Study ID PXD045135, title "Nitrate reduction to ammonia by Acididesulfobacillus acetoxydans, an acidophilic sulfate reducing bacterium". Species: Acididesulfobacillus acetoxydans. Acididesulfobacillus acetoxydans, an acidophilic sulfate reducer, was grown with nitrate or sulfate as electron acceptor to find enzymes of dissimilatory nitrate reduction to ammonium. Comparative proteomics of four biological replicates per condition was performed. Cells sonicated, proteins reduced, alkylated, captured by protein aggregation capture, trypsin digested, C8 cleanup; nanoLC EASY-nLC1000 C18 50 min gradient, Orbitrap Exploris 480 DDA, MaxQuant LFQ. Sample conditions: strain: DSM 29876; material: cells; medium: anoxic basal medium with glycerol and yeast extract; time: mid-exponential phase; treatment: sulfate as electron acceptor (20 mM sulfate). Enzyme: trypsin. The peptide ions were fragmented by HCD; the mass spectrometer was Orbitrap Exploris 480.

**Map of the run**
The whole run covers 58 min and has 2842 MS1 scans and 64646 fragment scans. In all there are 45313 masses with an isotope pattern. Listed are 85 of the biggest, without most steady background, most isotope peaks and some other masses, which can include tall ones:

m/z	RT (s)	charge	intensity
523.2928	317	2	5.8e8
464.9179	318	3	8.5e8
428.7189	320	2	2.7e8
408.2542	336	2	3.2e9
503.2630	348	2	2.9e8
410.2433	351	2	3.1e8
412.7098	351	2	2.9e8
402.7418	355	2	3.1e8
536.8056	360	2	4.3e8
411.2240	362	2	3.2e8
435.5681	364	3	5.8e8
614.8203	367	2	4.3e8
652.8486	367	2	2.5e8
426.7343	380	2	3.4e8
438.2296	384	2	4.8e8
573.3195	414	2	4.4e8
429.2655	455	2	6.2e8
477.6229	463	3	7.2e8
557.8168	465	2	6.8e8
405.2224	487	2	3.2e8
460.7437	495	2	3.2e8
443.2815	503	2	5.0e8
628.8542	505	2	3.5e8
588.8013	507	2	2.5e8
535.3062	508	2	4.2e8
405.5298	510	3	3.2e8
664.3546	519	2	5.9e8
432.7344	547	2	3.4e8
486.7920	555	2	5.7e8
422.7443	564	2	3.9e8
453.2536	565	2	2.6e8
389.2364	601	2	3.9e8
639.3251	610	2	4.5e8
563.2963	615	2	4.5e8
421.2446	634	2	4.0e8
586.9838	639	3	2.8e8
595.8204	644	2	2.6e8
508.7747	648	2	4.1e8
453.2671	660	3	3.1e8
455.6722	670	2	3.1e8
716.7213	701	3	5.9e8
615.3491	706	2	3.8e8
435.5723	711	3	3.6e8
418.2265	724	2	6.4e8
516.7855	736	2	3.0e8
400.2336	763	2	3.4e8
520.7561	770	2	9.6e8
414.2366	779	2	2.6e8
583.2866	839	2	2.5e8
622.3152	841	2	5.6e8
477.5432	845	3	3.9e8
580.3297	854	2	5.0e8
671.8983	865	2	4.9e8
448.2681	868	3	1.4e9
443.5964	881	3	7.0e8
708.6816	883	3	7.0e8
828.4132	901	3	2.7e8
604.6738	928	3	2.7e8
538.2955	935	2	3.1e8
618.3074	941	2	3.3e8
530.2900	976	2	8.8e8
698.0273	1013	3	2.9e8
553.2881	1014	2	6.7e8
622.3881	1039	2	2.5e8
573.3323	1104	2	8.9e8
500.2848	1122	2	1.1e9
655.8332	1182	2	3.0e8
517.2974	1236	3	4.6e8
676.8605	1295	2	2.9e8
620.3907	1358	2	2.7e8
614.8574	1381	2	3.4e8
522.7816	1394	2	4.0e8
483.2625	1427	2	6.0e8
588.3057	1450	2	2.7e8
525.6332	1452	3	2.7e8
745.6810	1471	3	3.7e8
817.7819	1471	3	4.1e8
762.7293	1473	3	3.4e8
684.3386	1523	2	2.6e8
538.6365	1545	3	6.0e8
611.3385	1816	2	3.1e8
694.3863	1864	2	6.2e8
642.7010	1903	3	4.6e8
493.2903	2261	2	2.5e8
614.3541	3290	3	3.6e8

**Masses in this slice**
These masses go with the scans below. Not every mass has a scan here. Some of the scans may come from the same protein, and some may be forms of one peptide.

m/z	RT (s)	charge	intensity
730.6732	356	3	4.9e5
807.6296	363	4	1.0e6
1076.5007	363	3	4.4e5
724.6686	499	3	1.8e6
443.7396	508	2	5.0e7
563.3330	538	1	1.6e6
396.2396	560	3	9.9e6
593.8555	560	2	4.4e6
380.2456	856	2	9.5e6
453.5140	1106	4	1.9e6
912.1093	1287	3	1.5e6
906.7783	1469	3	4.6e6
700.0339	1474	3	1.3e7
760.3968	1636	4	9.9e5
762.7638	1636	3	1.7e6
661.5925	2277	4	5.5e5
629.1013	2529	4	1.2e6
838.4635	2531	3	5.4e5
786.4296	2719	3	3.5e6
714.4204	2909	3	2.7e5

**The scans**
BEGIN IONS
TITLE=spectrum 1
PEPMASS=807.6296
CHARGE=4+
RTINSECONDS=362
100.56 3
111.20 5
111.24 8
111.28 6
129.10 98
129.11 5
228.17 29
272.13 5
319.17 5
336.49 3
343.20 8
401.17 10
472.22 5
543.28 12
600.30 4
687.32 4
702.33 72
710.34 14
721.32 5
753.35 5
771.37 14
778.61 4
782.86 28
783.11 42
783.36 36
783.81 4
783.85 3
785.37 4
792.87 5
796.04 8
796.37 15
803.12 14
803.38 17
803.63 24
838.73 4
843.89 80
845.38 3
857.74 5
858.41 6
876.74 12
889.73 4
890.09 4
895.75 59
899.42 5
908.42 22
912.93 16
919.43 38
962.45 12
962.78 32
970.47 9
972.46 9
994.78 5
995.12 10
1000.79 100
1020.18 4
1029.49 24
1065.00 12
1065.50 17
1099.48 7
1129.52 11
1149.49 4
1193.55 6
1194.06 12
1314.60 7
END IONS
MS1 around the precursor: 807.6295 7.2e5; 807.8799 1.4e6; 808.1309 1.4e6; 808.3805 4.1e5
Best match: VKDEAGGGQGAEAGGKEPGEPRQTAEESGESGR (confidence 99%)
From: Protein GrpE (grpE, A0A8S0VVF0)
Explained peaks: 1000.79 [y31 3+], 843.89 [y16 2+], 702.33 [y13 2+], 895.75 [y28 3+], 783.11 [y32 4+ isotope], 919.43 [y29 3+], 783.36 [y32 4+ 2nd isotope], 962.78 [y30 3+ isotope], 228.17 [b2], 782.86 [y32 4+], 803.63 [prec-NH3 4+ isotope], 1029.49 [y20 2+], 908.42 [y17 2+], 1065.50 [y21 2+ isotope], 803.38 [prec-NH3 4+], 912.93 [b20 2+], 710.34 [y21 3+], 803.12 [prec-H2O 4+], 771.37 [b17 2+], 1194.06 [y24 2+ isotope], 962.45 [y30 3+], 1065.00 [y21 2+], 543.28 [b5], 876.74 [y27 3+], 1129.52 [y22 2+], 972.46 [y18 2+], 970.47 [b11], 343.20 [b3], 796.04 [y24 3+], 1314.60 [y27 2+], 1193.55 [y24 2+], 129.11 [immonium R], 899.42 [b10], 753.35 [y22 3+], 857.74 [y26 3+], 272.13 [AEA internal], 721.32 [y7], 319.17 [y3], 600.30 [b6], 838.73 [y25 3+]

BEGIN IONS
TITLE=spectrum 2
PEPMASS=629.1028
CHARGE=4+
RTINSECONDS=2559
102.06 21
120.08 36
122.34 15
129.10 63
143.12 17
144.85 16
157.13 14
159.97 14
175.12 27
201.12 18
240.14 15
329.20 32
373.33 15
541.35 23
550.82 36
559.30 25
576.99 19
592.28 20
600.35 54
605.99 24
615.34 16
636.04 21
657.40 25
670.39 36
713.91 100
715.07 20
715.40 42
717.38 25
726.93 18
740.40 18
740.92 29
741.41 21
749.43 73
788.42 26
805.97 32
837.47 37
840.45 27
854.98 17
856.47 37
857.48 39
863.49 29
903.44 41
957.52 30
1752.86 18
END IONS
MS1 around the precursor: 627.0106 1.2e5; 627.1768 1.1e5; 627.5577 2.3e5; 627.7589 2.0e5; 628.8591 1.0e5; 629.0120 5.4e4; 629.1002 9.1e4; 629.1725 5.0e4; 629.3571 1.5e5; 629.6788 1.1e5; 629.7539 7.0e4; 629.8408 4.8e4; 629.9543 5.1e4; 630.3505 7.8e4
Best match: RTPGFTGADLANLVNEAALLSARR (confidence 90%)
From: ATP-dependent zinc metalloprotease FtsH (ftsH, A0A8S0W6J9)
Explained peaks: 713.91 [y13 2+], 749.43 [y14 2+], 600.35 [y11 2+], 903.44 [b9], 550.82 [y10 2+], 120.08 [immonium F], 863.49 [y16 2+], 740.92 [y14-NH3 2+], 175.12 [y1], 559.30 [b5], 102.06 [immonium E], 854.98 [y16-NH3 2+]
Probably mixed in: LSVTWELVPGR (2+, m/z 628.86): 201.12 [b2], 329.20 [y3], 541.35 [y5], 670.39 [y6], 856.47 [y7], 957.52 [y8]

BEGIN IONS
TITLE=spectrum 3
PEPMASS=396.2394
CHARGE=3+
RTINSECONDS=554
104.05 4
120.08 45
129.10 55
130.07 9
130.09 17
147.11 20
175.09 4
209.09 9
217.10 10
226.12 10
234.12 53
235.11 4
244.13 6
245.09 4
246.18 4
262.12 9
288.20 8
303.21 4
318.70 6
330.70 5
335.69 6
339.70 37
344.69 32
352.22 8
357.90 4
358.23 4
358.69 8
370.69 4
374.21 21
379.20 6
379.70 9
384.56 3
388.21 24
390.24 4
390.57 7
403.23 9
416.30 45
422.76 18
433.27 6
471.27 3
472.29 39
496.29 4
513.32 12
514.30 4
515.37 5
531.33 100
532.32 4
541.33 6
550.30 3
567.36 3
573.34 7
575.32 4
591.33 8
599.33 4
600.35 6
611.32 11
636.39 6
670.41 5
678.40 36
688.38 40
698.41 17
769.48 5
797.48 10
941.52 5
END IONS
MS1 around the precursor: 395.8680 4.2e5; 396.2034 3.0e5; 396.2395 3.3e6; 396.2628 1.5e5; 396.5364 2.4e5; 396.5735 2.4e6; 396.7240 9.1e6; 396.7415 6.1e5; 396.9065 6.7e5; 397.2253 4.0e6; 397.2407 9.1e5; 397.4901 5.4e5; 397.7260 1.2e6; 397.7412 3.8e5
Best match: DKVLRPTMVK (confidence 99%)
From: Protein GrpE (grpE, A0A8S0VVF0)
Explained peaks: 129.10 [y1-H2O], 472.29 [y8 2+], 147.11 [y1], 422.76 [y7 2+], 130.09 [y1-NH3], 226.12 [b2-H2O], 390.57 [prec-NH3 3+], 244.13 [b2], 941.52 [b8], 358.23 [y9 3+ isotope], 390.24 [prec-H2O 3+], 104.05 [immonium M], 575.32 [y5], 246.18 [y2], 357.90 [y9 3+], 471.27 [b8 2+]

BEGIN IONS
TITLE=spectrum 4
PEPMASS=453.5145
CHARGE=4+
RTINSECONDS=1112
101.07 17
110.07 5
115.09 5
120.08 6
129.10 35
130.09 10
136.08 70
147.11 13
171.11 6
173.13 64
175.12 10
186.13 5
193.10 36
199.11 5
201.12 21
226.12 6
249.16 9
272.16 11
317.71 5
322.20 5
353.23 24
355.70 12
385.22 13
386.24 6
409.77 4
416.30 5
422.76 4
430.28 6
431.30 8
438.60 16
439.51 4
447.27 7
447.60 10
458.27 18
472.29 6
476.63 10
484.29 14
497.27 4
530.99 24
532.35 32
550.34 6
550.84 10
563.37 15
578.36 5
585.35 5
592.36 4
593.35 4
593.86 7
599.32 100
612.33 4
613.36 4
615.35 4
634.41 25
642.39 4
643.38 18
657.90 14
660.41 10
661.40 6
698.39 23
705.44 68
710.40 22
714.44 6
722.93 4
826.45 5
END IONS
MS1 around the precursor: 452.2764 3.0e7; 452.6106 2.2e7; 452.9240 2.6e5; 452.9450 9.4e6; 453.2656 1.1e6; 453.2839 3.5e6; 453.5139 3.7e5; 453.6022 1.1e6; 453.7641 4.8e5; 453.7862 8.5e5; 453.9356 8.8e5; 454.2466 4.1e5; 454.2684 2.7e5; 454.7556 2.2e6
Against scan 3, this peptide measures about 624.33 Da heavier. Shared peaks include scan 3's y1, y7 2+ and y8 2+.
Best match: GYYLKDKVLRPTMVK (confidence 99%)
From: Protein GrpE (grpE, A0A8S0VVF0)
Explained peaks: 136.08 [immonium Y], 705.44 [y12-H2O 2+], 193.10 [a2], 129.10 [y1-H2O], 530.99 [y13 3+], 657.90 [y11 2+], 147.11 [y1], 130.09 [y1-NH3], 476.63 [y12 3+], 593.86 [y10 2+], 472.29 [y8 2+], 714.44 [y12 2+], 585.35 [y14 3+], 422.76 [y7 2+]
Probably mixed in: RIDVDVQTGKVK (3+, m/z 453.27): 385.22 [b3], 431.30 [y4], 484.29 [b4], 532.35 [y5], 599.32 [b5], 660.41 [y6], 698.39 [b6], 826.45 [b7]

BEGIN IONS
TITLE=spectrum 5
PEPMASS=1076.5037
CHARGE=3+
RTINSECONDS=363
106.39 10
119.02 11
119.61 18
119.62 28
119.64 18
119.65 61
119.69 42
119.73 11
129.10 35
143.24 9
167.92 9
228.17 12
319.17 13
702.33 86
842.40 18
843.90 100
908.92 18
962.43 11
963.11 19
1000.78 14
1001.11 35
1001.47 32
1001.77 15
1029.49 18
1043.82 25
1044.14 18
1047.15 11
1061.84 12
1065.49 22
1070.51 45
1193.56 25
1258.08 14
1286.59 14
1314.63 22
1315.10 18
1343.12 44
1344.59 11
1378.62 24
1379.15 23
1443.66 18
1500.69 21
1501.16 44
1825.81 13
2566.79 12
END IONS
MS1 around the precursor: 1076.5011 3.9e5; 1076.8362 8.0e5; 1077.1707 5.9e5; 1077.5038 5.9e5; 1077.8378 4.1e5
The same neutral mass as scan 1, in a different charge state and at about the same time. Recurring here: scan 1's b2, y3, y13 2+, y16 2+, y20 2+, y24 2+ and y31 3+.
Best match: VKDEAGGGQGAEAGGKEPGEPRQTAEESGESGR (confidence 90%)
From: Protein GrpE (grpE, A0A8S0VVF0)
Explained peaks: 843.90 [y16 2+], 702.33 [y13 2+], 1070.51 [prec-H2O 3+], 1343.12 [y28 2+], 1001.11 [y31 3+ isotope], 1193.56 [y24 2+], 1378.62 [y29 2+], 1500.69 [y31 2+], 1029.49 [y20 2+], 842.40 [b9], 1000.78 [y31 3+], 319.17 [y3], 228.17 [b2]

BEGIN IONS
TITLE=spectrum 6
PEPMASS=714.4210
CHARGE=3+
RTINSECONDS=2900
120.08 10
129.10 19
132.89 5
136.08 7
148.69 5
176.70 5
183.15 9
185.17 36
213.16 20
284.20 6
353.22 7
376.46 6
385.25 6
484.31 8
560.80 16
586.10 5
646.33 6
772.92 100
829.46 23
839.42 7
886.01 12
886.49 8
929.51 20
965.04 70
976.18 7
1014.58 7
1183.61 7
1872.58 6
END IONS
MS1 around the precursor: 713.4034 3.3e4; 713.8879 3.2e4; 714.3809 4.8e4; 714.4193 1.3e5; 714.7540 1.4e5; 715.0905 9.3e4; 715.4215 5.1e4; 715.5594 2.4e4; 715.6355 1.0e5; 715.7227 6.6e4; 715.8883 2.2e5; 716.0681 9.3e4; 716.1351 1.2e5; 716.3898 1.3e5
Best match: IVASLLPVLDNFERAVAASR (confidence 90%)
From: Protein GrpE (grpE, A0A8S0VVF0)
Explained peaks: 772.92 [y14 2+], 965.04 [y18 2+], 185.17 [a2], 829.46 [y15 2+], 213.16 [b2], 929.51 [y17 2+], 560.80 [y10 2+], 886.01 [y16 2+], 120.08 [immonium F], 484.31 [b5], 353.22 [b4-H2O], 284.20 [b3], 385.25 [ASLL internal]

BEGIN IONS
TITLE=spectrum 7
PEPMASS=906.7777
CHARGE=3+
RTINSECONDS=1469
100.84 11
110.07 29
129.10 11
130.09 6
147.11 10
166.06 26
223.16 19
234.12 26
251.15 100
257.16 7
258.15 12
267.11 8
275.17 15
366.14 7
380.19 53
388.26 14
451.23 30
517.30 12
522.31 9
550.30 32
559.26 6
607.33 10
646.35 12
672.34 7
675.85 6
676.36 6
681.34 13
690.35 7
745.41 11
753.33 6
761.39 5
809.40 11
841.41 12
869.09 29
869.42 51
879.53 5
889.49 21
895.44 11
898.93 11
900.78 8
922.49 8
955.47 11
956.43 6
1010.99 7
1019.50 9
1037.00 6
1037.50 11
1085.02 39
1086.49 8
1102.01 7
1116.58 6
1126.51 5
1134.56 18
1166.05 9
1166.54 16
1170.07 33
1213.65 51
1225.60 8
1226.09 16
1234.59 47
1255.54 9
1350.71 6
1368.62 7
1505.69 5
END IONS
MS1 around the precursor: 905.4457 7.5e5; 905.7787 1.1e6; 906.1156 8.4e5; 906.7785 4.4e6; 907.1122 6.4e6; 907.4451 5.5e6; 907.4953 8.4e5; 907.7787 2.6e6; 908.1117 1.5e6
Best match: LHEAVMQIDSEDHPGNTVVEELQK (confidence 99%)
From: Protein GrpE (grpE, A0A8S0VVF0)
Explained peaks: 251.15 [b2], 380.19 [b3], 1213.65 [y11], 869.42 [y23 3+ isotope], 1234.59 [y22 2+], 1085.02 [y19 2+], 1170.07 [y21 2+], 550.30 [b5], 451.23 [b4], 110.07 [immonium H], 869.09 [y23 3+], 223.16 [a2], 1134.56 [y20 2+], 1166.54 [b21 2+ isotope], 1226.09 [y22-NH3 2+], 275.17 [y2], 388.26 [y3], 681.34 [b6], 258.15 [y2-NH3], 517.30 [y4], 841.41 [y15 2+], 646.35 [y5], 129.10 [y1-H2O], 809.40 [b7], 898.93 [y16 2+], 1037.50 [b9], 745.41 [y6], 955.47 [y17 2+], 147.11 [y1], 607.33 [y11 2+], 1166.05 [b21 2+], 1019.50 [y18 2+], 522.31 [a5], 267.11 [HE internal], 900.78 [prec-H2O 3+], 1225.60 [y22-H2O 2+], 922.49 [b8], 1368.62 [b12], 257.16 [y2-H2O], 1010.99 [y18-NH3 2+], 676.36 [y12 2+ isotope], 675.85 [y12 2+], 1350.71 [y12], 130.09 [y1-NH3], 753.33 [b13 2+], 1116.58 [y10], 1037.00 [b19 2+], 1505.69 [b13]

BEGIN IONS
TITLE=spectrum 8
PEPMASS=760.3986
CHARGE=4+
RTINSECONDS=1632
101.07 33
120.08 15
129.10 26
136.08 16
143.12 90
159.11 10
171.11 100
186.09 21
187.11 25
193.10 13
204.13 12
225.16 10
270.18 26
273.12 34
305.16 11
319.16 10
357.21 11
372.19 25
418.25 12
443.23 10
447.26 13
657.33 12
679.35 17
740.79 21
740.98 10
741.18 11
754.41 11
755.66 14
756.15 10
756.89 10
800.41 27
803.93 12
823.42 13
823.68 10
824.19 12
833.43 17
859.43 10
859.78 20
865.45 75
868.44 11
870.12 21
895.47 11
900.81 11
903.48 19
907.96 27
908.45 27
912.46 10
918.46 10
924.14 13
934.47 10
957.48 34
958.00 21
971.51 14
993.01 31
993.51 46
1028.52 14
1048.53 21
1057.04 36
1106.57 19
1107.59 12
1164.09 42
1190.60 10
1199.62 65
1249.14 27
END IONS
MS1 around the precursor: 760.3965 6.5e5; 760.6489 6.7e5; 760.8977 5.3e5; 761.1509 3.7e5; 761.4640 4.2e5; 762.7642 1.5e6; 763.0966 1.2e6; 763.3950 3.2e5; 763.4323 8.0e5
Best match: AVVSGQVADVQAVTDKTVNQYSVTMKDGK (confidence 99%)
From: ATP-dependent zinc metalloprotease FtsH (ftsH, A0A8S0W6J9)
Explained peaks: 171.11 [b2], 143.12 [a2], 865.45 [y8], 1199.62 [y22 2+], 993.51 [y18 2+ isotope], 1164.09 [y21 2+], 1057.04 [y19 2+], 273.12 [SGQ internal], 957.48 [y17 2+], 101.07 [immonium Q], 993.01 [y18 2+], 1249.14 [y23 2+], 907.96 [y16 2+], 270.18 [b3], 129.10 [y1-H2O], 372.19 [VSGQ internal], 187.11 [y2-NH3], 1048.53 [y19-NH3 2+], 186.09 [GQ internal], 1106.57 [y20 2+], 679.35 [y6], 136.08 [immonium Y], 1028.52 [y9], 447.26 [y4], 1107.59 [b12-H2O], 204.13 [y2], 357.21 [b4], 443.23 [TVNQ internal], 1190.60 [y22-H2O 2+], 756.15 [prec-NH3 4+], 319.16 [y3]

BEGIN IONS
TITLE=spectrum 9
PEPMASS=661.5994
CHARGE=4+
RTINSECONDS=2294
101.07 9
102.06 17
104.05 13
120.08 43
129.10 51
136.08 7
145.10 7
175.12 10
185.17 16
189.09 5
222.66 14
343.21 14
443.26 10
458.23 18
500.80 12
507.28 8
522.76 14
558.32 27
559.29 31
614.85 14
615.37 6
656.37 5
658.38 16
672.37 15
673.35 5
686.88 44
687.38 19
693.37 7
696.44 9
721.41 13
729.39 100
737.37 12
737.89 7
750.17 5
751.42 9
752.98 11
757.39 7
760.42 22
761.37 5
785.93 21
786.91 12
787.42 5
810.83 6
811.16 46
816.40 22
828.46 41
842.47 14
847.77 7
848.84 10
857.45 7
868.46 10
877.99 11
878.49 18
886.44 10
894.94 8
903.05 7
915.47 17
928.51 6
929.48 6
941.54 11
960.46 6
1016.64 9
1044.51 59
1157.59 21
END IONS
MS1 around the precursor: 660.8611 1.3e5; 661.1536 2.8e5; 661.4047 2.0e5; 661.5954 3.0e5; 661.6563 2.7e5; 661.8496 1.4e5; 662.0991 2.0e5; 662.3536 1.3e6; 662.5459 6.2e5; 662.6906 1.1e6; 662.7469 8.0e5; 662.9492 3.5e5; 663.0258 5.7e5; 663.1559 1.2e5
Best match: SEKEVGMQALEDSIERVIAGPEKK (confidence 60%); or another sequence or form (confidence 40%)
From: ATP-dependent zinc metalloprotease FtsH (ftsH, A0A8S0W6J9), if the peptide is right
Explained peaks: 129.10 [y1-H2O], 785.93 [y14 2+], 878.49 [y16 2+ isotope], 102.06 [immonium E], 842.47 [y15 2+], 721.41 [y13 2+], 104.05 [immonium M], 877.99 [y16 2+], 101.07 [immonium Q], 960.46 [b9], 189.09 [a2]

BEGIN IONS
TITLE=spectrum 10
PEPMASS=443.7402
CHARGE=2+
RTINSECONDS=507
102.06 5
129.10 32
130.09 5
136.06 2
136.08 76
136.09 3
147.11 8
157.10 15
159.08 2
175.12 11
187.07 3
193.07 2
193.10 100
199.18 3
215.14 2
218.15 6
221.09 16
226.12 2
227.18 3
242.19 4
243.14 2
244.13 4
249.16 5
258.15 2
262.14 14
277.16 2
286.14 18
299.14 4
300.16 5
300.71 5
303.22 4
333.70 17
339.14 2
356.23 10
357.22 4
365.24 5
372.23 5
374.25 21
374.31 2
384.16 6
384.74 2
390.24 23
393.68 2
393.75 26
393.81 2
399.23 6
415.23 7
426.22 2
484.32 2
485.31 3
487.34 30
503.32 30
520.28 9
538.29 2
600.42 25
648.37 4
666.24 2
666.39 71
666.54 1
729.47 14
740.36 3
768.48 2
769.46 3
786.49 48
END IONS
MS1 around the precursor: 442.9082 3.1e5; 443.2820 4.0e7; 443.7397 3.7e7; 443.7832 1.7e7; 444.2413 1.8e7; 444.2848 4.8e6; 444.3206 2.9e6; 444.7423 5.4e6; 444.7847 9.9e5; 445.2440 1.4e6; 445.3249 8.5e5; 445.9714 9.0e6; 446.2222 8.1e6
Best match: GYYLKDK (confidence 99%)
From: Protein GrpE (grpE, A0A8S0VVF0)
Explained peaks: 193.10 [a2], 136.08 [immonium Y], 666.39 [y5], 129.10 [y1-H2O], 503.32 [y4], 390.24 [y3], 333.70 [y5 2+], 221.09 [b2], 262.14 [y2], 520.28 [YLKD internal], 147.11 [y1], 415.23 [y6 2+], 384.16 [b3], 372.23 [y3-H2O], 249.16 [YL-CO internal], 130.09 [y1-NH3], 242.19 [LK internal], 648.37 [y5-H2O], 244.13 [y2-H2O], 485.31 [y4-H2O], 740.36 [b6], 277.16 [YL internal]
Probably mixed in: VGELIAKR (2+, m/z 443.28): 157.10 [b2], 175.12 [y1], 286.14 [b3], 303.22 [y2], 374.25 [y3], 399.23 [b4], 487.34 [y4], 600.42 [y5], 729.47 [y6], 786.49 [y7]

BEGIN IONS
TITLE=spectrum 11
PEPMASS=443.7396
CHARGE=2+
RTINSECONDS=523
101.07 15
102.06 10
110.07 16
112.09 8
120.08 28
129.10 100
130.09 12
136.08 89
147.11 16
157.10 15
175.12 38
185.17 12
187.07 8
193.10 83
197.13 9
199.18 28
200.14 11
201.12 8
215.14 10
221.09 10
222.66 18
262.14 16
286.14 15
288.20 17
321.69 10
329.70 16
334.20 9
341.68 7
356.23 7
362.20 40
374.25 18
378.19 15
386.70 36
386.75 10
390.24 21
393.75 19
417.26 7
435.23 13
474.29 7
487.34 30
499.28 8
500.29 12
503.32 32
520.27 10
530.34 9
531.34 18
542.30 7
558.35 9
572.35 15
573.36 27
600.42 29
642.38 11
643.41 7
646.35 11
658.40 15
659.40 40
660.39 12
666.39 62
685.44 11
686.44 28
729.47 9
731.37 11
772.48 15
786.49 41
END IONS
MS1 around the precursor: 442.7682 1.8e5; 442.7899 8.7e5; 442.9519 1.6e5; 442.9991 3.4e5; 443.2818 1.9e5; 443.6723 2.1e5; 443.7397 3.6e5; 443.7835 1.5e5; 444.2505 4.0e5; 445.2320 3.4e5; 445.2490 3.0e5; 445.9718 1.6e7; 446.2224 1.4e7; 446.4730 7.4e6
Same precursor as scan 10 and at about the same time. Shared peaks include scan 10's b2, y1, y2, y3, y4 and y5.
Best match: GYYLKDK (confidence 95%)
From: Protein GrpE (grpE, A0A8S0VVF0)
Explained peaks: 129.10 [y1-H2O], 136.08 [immonium Y], 193.10 [a2], 666.39 [y5], 503.32 [y4], 390.24 [y3], 147.11 [y1], 262.14 [y2], 130.09 [y1-NH3], 221.09 [b2]
Probably mixed in: VGELIAKR (2+, m/z 443.28): 157.10 [b2], 175.12 [y1], 286.14 [b3], 374.25 [y3], 487.34 [y4], 600.42 [y5], 786.49 [y7]

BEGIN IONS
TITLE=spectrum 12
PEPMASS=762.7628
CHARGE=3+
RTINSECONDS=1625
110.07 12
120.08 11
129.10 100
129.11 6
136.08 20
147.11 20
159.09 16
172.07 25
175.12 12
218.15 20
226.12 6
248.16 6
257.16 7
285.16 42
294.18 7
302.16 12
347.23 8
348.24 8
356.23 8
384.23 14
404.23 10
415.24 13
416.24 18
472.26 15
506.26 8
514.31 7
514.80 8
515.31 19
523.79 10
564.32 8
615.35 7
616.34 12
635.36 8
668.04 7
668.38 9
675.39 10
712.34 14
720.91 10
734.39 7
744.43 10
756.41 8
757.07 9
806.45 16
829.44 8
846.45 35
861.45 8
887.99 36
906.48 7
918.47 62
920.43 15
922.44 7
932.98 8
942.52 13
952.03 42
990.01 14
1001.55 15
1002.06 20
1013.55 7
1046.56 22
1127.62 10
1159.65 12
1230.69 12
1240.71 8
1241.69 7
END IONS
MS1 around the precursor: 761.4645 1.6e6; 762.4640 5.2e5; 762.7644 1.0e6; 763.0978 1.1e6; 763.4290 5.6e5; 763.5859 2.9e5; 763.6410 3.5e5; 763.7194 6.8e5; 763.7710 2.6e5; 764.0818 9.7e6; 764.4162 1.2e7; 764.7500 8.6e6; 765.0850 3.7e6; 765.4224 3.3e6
Best match: GNIVKYGNPLALKGSEVAAWAK (confidence 99%)
From: Cysteine-rich domain protein (DEACI_1099, A0A8S0XAX6)
Explained peaks: 129.10 [y1-H2O], 918.47 [y9], 285.16 [b3], 952.03 [y18 2+], 887.99 [y17 2+], 846.45 [b8], 172.07 [b2], 1046.56 [y10], 136.08 [immonium Y], 147.11 [y1], 218.15 [y2], 159.09 [immonium W], 806.45 [y16 2+], 472.26 [b9 2+], 384.23 [b4], 1159.65 [y11], 1230.69 [y12], 523.79 [y10 2+], 720.91 [y14 2+], 1127.62 [b11], 675.39 [b6], 404.23 [y3], 668.38 [y19 3+ isotope], 1240.71 [b12], 861.45 [y8], 356.23 [a4], 756.41 [y7-H2O], 564.32 [b11 2+], 257.16 [a3], 668.04 [y19 3+]

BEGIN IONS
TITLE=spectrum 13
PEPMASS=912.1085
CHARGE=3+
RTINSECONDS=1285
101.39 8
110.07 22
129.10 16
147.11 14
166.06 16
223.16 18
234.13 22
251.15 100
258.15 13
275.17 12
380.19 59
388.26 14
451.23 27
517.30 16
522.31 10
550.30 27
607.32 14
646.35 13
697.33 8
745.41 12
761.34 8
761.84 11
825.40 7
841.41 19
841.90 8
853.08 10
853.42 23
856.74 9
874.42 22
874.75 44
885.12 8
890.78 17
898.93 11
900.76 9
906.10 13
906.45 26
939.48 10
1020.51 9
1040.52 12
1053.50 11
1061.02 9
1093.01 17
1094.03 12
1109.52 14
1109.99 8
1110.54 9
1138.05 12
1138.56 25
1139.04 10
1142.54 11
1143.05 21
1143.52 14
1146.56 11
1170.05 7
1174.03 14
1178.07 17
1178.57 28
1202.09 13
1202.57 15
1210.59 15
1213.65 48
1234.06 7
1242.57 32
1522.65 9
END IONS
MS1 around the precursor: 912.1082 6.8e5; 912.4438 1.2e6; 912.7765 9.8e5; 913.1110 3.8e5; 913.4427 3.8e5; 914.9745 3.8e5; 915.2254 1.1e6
Compared with scan 7, the neutral mass is about 15.99 Da heavier. Recurring here: that scan's y3, y4, y5, y6, y11, y11 2+, y15 2+ and y16 2+. Moved by the same mass, divided by the ion's charge: that scan's b6 to 697.33, b7 to 825.40, b9 to 1053.50, b13 2+ to 761.34, b21 2+ to 1174.03.
Best match: LHEAVM[Oxidation]QIDSEDHPGNTVVEELQK (confidence 99%)
From: Protein GrpE (grpE, A0A8S0VVF0)
Explained peaks: 251.15 [b2], 380.19 [b3], 1213.65 [y11], 874.75 [y23 3+ isotope], 1242.57 [y22 2+], 1178.57 [y21 2+ isotope], 550.30 [b5], 451.23 [b4], 906.45 [prec-NH3 3+], 110.07 [immonium H], 874.42 [y23 3+], 1143.05 [y20 2+ isotope], 841.41 [y15 2+], 223.16 [a2], 890.78 [prec-CH4SO 3+], 1178.07 [y21 2+], 1093.01 [y19 2+], 517.30 [y4], 129.10 [y1-H2O], 1210.59 [y22-CH4SO 2+], 388.26 [y3], 147.11 [y1], 607.32 [y11 2+], 1109.52 [b20 2+], 1174.03 [b21 2+], 906.10 [prec-H2O 3+], 646.35 [y5], 258.15 [y2-NH3], 745.41 [y6], 275.17 [y2], 1142.54 [y20 2+], 1053.50 [b9], 761.84 [b13 2+ isotope], 898.93 [y16 2+], 522.31 [a5], 1061.02 [y19-CH4SO 2+], 697.33 [b6], 761.34 [b13 2+], 825.40 [b7], 1234.06 [y22-NH3 2+]

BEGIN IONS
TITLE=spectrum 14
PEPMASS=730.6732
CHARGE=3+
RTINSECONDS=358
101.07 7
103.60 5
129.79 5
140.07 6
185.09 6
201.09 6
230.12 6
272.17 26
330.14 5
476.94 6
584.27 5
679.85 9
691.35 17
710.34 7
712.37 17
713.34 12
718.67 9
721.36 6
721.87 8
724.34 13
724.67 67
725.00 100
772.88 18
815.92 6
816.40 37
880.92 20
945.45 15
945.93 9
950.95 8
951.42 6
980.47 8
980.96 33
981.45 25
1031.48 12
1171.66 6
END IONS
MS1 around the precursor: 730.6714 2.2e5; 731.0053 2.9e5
Best match: QTAEESGESGRVKEEN[Deamidated]GEPR (confidence 70%); or another sequence or form (confidence 30%)
From: Protein GrpE (grpE, A0A8S0VVF0), if the peptide is right
Explained peaks: 725.00 [prec-NH3 3+], 724.67 [prec-H2O 3+], 816.40 [y15 2+], 980.96 [y18 2+], 272.17 [y2], 880.92 [y16 2+], 772.88 [y14 2+], 945.45 [y17 2+], 1031.48 [y19 2+], 679.85 [y12 2+], 101.07 [a1], 951.42 [b18-NH3 2+], 201.09 [AE internal], 230.12 [b2]

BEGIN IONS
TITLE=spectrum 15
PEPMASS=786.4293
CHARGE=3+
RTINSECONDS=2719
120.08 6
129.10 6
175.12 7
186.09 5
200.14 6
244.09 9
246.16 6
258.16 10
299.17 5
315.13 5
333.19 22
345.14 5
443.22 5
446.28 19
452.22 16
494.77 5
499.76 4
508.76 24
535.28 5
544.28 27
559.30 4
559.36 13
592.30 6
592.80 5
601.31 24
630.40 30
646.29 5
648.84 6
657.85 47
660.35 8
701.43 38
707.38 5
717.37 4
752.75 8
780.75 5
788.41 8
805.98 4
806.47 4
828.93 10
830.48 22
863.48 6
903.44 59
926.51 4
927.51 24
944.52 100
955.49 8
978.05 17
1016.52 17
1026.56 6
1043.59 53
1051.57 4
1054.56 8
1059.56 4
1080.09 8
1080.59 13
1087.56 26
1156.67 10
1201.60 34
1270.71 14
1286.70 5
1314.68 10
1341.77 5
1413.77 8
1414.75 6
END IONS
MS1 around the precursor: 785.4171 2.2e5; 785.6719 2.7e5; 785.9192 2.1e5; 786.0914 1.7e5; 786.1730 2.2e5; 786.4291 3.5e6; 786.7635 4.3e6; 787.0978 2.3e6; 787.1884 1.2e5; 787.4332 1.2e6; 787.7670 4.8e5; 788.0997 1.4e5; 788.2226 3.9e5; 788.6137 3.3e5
Against scan 2, this peptide measures about 156.12 Da lighter. The peaks in common include scan 2's b5, b9 and y1.
Best match: RTPGFTGADLANLVNEAALLSAR (confidence 99%)
From: ATP-dependent zinc metalloprotease FtsH (ftsH, A0A8S0W6J9)
Explained peaks: 944.52 [y9], 903.44 [b9], 1043.59 [y10], 657.85 [b13 2+], 701.43 [y7], 1201.60 [b12], 630.40 [y6], 544.28 [b11 2+], 1087.56 [b11], 508.76 [b10 2+], 601.31 [b12 2+], 333.19 [y3], 830.48 [y8], 446.28 [y4], 1016.52 [b10], 452.22 [b9 2+], 1270.71 [y12], 559.36 [y5], 1314.68 [b13], 1156.67 [y11], 828.93 [b16 2+], 258.16 [b2], 244.09 [NE internal], 788.41 [b8], 660.35 [b6], 175.12 [y1], 1026.56 [y10-NH3], 246.16 [y2], 592.30 [b12-H2O 2+], 120.08 [immonium F], 648.84 [b13-H2O 2+], 707.38 [b14 2+], 299.17 [LAN internal], 535.28 [b11-H2O 2+], 443.22 [b9-H2O 2+], 315.13 [NEA internal], 345.14 [TGAD internal], 186.09 [AN internal], 1286.70 [a13], 780.75 [prec-NH3 3+], 1059.56 [a11], 926.51 [y9-H2O], 559.30 [b5], 717.37 [b7], 499.76 [b10-H2O 2+]

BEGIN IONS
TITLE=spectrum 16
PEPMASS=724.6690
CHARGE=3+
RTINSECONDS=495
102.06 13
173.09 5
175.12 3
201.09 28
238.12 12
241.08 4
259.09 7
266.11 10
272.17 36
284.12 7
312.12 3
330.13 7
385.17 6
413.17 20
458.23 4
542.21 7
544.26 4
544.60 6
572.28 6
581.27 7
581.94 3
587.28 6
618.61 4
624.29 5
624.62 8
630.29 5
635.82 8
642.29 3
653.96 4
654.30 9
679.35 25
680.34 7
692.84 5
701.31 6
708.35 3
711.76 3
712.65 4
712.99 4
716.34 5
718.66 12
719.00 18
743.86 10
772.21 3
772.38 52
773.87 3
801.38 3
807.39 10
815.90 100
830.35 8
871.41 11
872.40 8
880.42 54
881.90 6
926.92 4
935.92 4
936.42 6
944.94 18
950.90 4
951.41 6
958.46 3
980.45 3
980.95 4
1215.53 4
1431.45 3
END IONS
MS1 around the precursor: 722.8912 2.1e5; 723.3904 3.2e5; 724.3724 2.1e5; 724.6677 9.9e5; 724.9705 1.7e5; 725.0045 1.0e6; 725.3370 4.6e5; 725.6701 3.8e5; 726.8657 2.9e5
Best match: [Gln->pyro-Glu]-QTAEESGESGRVKEENGEPR (confidence 99%)
From: Protein GrpE (grpE, A0A8S0VVF0)
Explained peaks: 815.90 [y15 2+], 880.42 [y16 2+], 772.38 [y14 2+], 272.17 [y2], 201.09 [AE internal], 679.35 [y12 2+], 413.17 [b4], 944.94 [y17 2+], 719.00 [prec-NH3 3+], 102.06 [immonium E], 718.66 [prec-H2O 3+], 871.41 [y16-H2O 2+], 807.39 [y15-NH3 2+], 743.86 [y13 2+], 266.11 [b3-H2O], 830.35 [y7], 635.82 [y11 2+], 542.21 [b5], 284.12 [b3], 330.13 [AEE internal], 259.09 [EE internal], 701.31 [y6], 385.17 [a4], 936.42 [y17-NH3 2+], 951.41 [b18 2+ isotope], 572.28 [y5], 173.09 [TA internal], 630.29 [y17 3+], 980.95 [y18 2+ isotope], 935.92 [y17-H2O 2+], 950.90 [b18 2+], 241.08 [EE-H2O internal], 458.23 [y4], 958.46 [y8], 175.12 [y1], 980.45 [y18 2+], 312.12 [AEE-H2O internal]

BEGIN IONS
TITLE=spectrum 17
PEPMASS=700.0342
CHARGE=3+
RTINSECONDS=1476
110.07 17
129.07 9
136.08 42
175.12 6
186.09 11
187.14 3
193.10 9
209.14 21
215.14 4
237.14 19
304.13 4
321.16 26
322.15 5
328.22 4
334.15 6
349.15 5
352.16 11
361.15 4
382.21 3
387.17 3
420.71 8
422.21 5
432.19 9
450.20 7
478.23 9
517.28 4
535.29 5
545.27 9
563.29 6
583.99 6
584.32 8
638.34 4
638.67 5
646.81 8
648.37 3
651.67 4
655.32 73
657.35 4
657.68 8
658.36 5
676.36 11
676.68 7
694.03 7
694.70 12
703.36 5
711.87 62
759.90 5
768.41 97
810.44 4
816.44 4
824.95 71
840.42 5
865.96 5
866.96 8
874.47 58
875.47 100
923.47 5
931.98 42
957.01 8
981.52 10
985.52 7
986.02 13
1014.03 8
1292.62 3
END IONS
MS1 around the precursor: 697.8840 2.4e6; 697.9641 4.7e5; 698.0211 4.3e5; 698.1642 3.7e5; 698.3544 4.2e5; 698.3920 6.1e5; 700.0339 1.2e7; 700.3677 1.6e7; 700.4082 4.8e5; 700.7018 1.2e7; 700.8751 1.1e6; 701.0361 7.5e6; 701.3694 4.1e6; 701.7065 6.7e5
Best match: AGGYTLLLPKEDRNYMTR (confidence 99%)
From: ATP-dependent zinc metalloprotease FtsH (ftsH, A0A8S0W6J9)
Explained peaks: 875.47 [y14 2+], 768.41 [y12 2+], 655.32 [y10 2+], 824.95 [y13 2+], 711.87 [y11 2+], 136.08 [immonium Y], 321.16 [a4], 986.02 [y16 2+ isotope], 186.09 [b3], 478.23 [y7 2+], 432.19 [b5-H2O], 545.27 [b6-H2O], 129.07 [b2], 866.96 [y14-NH3 2+], 1014.03 [y17 2+], 957.01 [y15 2+], 646.81 [y10-NH3 2+], 657.68 [y16 3+ isotope], 420.71 [y6 2+], 985.52 [y16 2+], 694.03 [prec-H2O 3+], 450.20 [b5], 175.12 [y1], 334.15 [y5-NH3 2+], 563.29 [b6], 658.36 [b7-H2O], 638.67 [y15 3+ isotope], 840.42 [y6], 759.90 [y12-NH3 2+], 349.15 [b4], 422.21 [a5], 535.29 [a6], 328.22 [TLL internal], 657.35 [y16 3+], 638.34 [y15 3+], 816.44 [y13-NH3 2+], 215.14 [TL internal], 187.14 [TL-CO internal], 1292.62 [y10-NH3]

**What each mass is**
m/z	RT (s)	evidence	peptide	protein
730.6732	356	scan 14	QTAEESGESGRVKEEN[Deamidated]GEPR (uncertain)	grpE, if the peptide is right
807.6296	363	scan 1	VKDEAGGGQGAEAGGKEPGEPRQTAEESGESGR	grpE
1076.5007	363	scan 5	VKDEAGGGQGAEAGGKEPGEPRQTAEESGESGR	grpE
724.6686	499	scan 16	[Gln->pyro-Glu]-QTAEESGESGRVKEENGEPR	grpE
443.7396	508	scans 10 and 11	GYYLKDK	grpE
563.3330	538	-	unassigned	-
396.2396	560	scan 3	DKVLRPTMVK	grpE
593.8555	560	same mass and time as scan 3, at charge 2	DKVLRPTMVK	grpE
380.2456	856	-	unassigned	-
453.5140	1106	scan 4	GYYLKDKVLRPTMVK	grpE
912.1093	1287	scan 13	LHEAVM[Oxidation]QIDSEDHPGNTVVEELQK	grpE
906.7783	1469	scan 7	LHEAVMQIDSEDHPGNTVVEELQK	grpE
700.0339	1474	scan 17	AGGYTLLLPKEDRNYMTR	ftsH
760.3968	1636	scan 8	AVVSGQVADVQAVTDKTVNQYSVTMKDGK	ftsH
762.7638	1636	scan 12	GNIVKYGNPLALKGSEVAAWAK	Cysteine-rich domain protein (A0A8S0XAX6)
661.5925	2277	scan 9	SEKEVGMQALEDSIERVIAGPEKK (uncertain)	ftsH, if the peptide is right
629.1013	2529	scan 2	RTPGFTGADLANLVNEAALLSARR	ftsH
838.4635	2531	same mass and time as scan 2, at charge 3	RTPGFTGADLANLVNEAALLSARR	ftsH
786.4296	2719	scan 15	RTPGFTGADLANLVNEAALLSAR	ftsH
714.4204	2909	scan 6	IVASLLPVLDNFERAVAASR	grpE

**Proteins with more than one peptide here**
- Scans 1, 3, 4, 5, 6, 7, 10, 11, 13 and 16: 7 peptides of Protein GrpE (grpE, A0A8S0VVF0). These scans cover residues 39-80, 158-177 and 219-257 of its 260 residues. Scan 14 may belong here too.
- Scans 2, 8, 15 and 17: 4 peptides of ATP-dependent zinc metalloprotease FtsH (ftsH, A0A8S0W6J9). These scans cover residues 42-70, 357-380 and 447-464 of its 658 residues. Scan 9 may belong here too.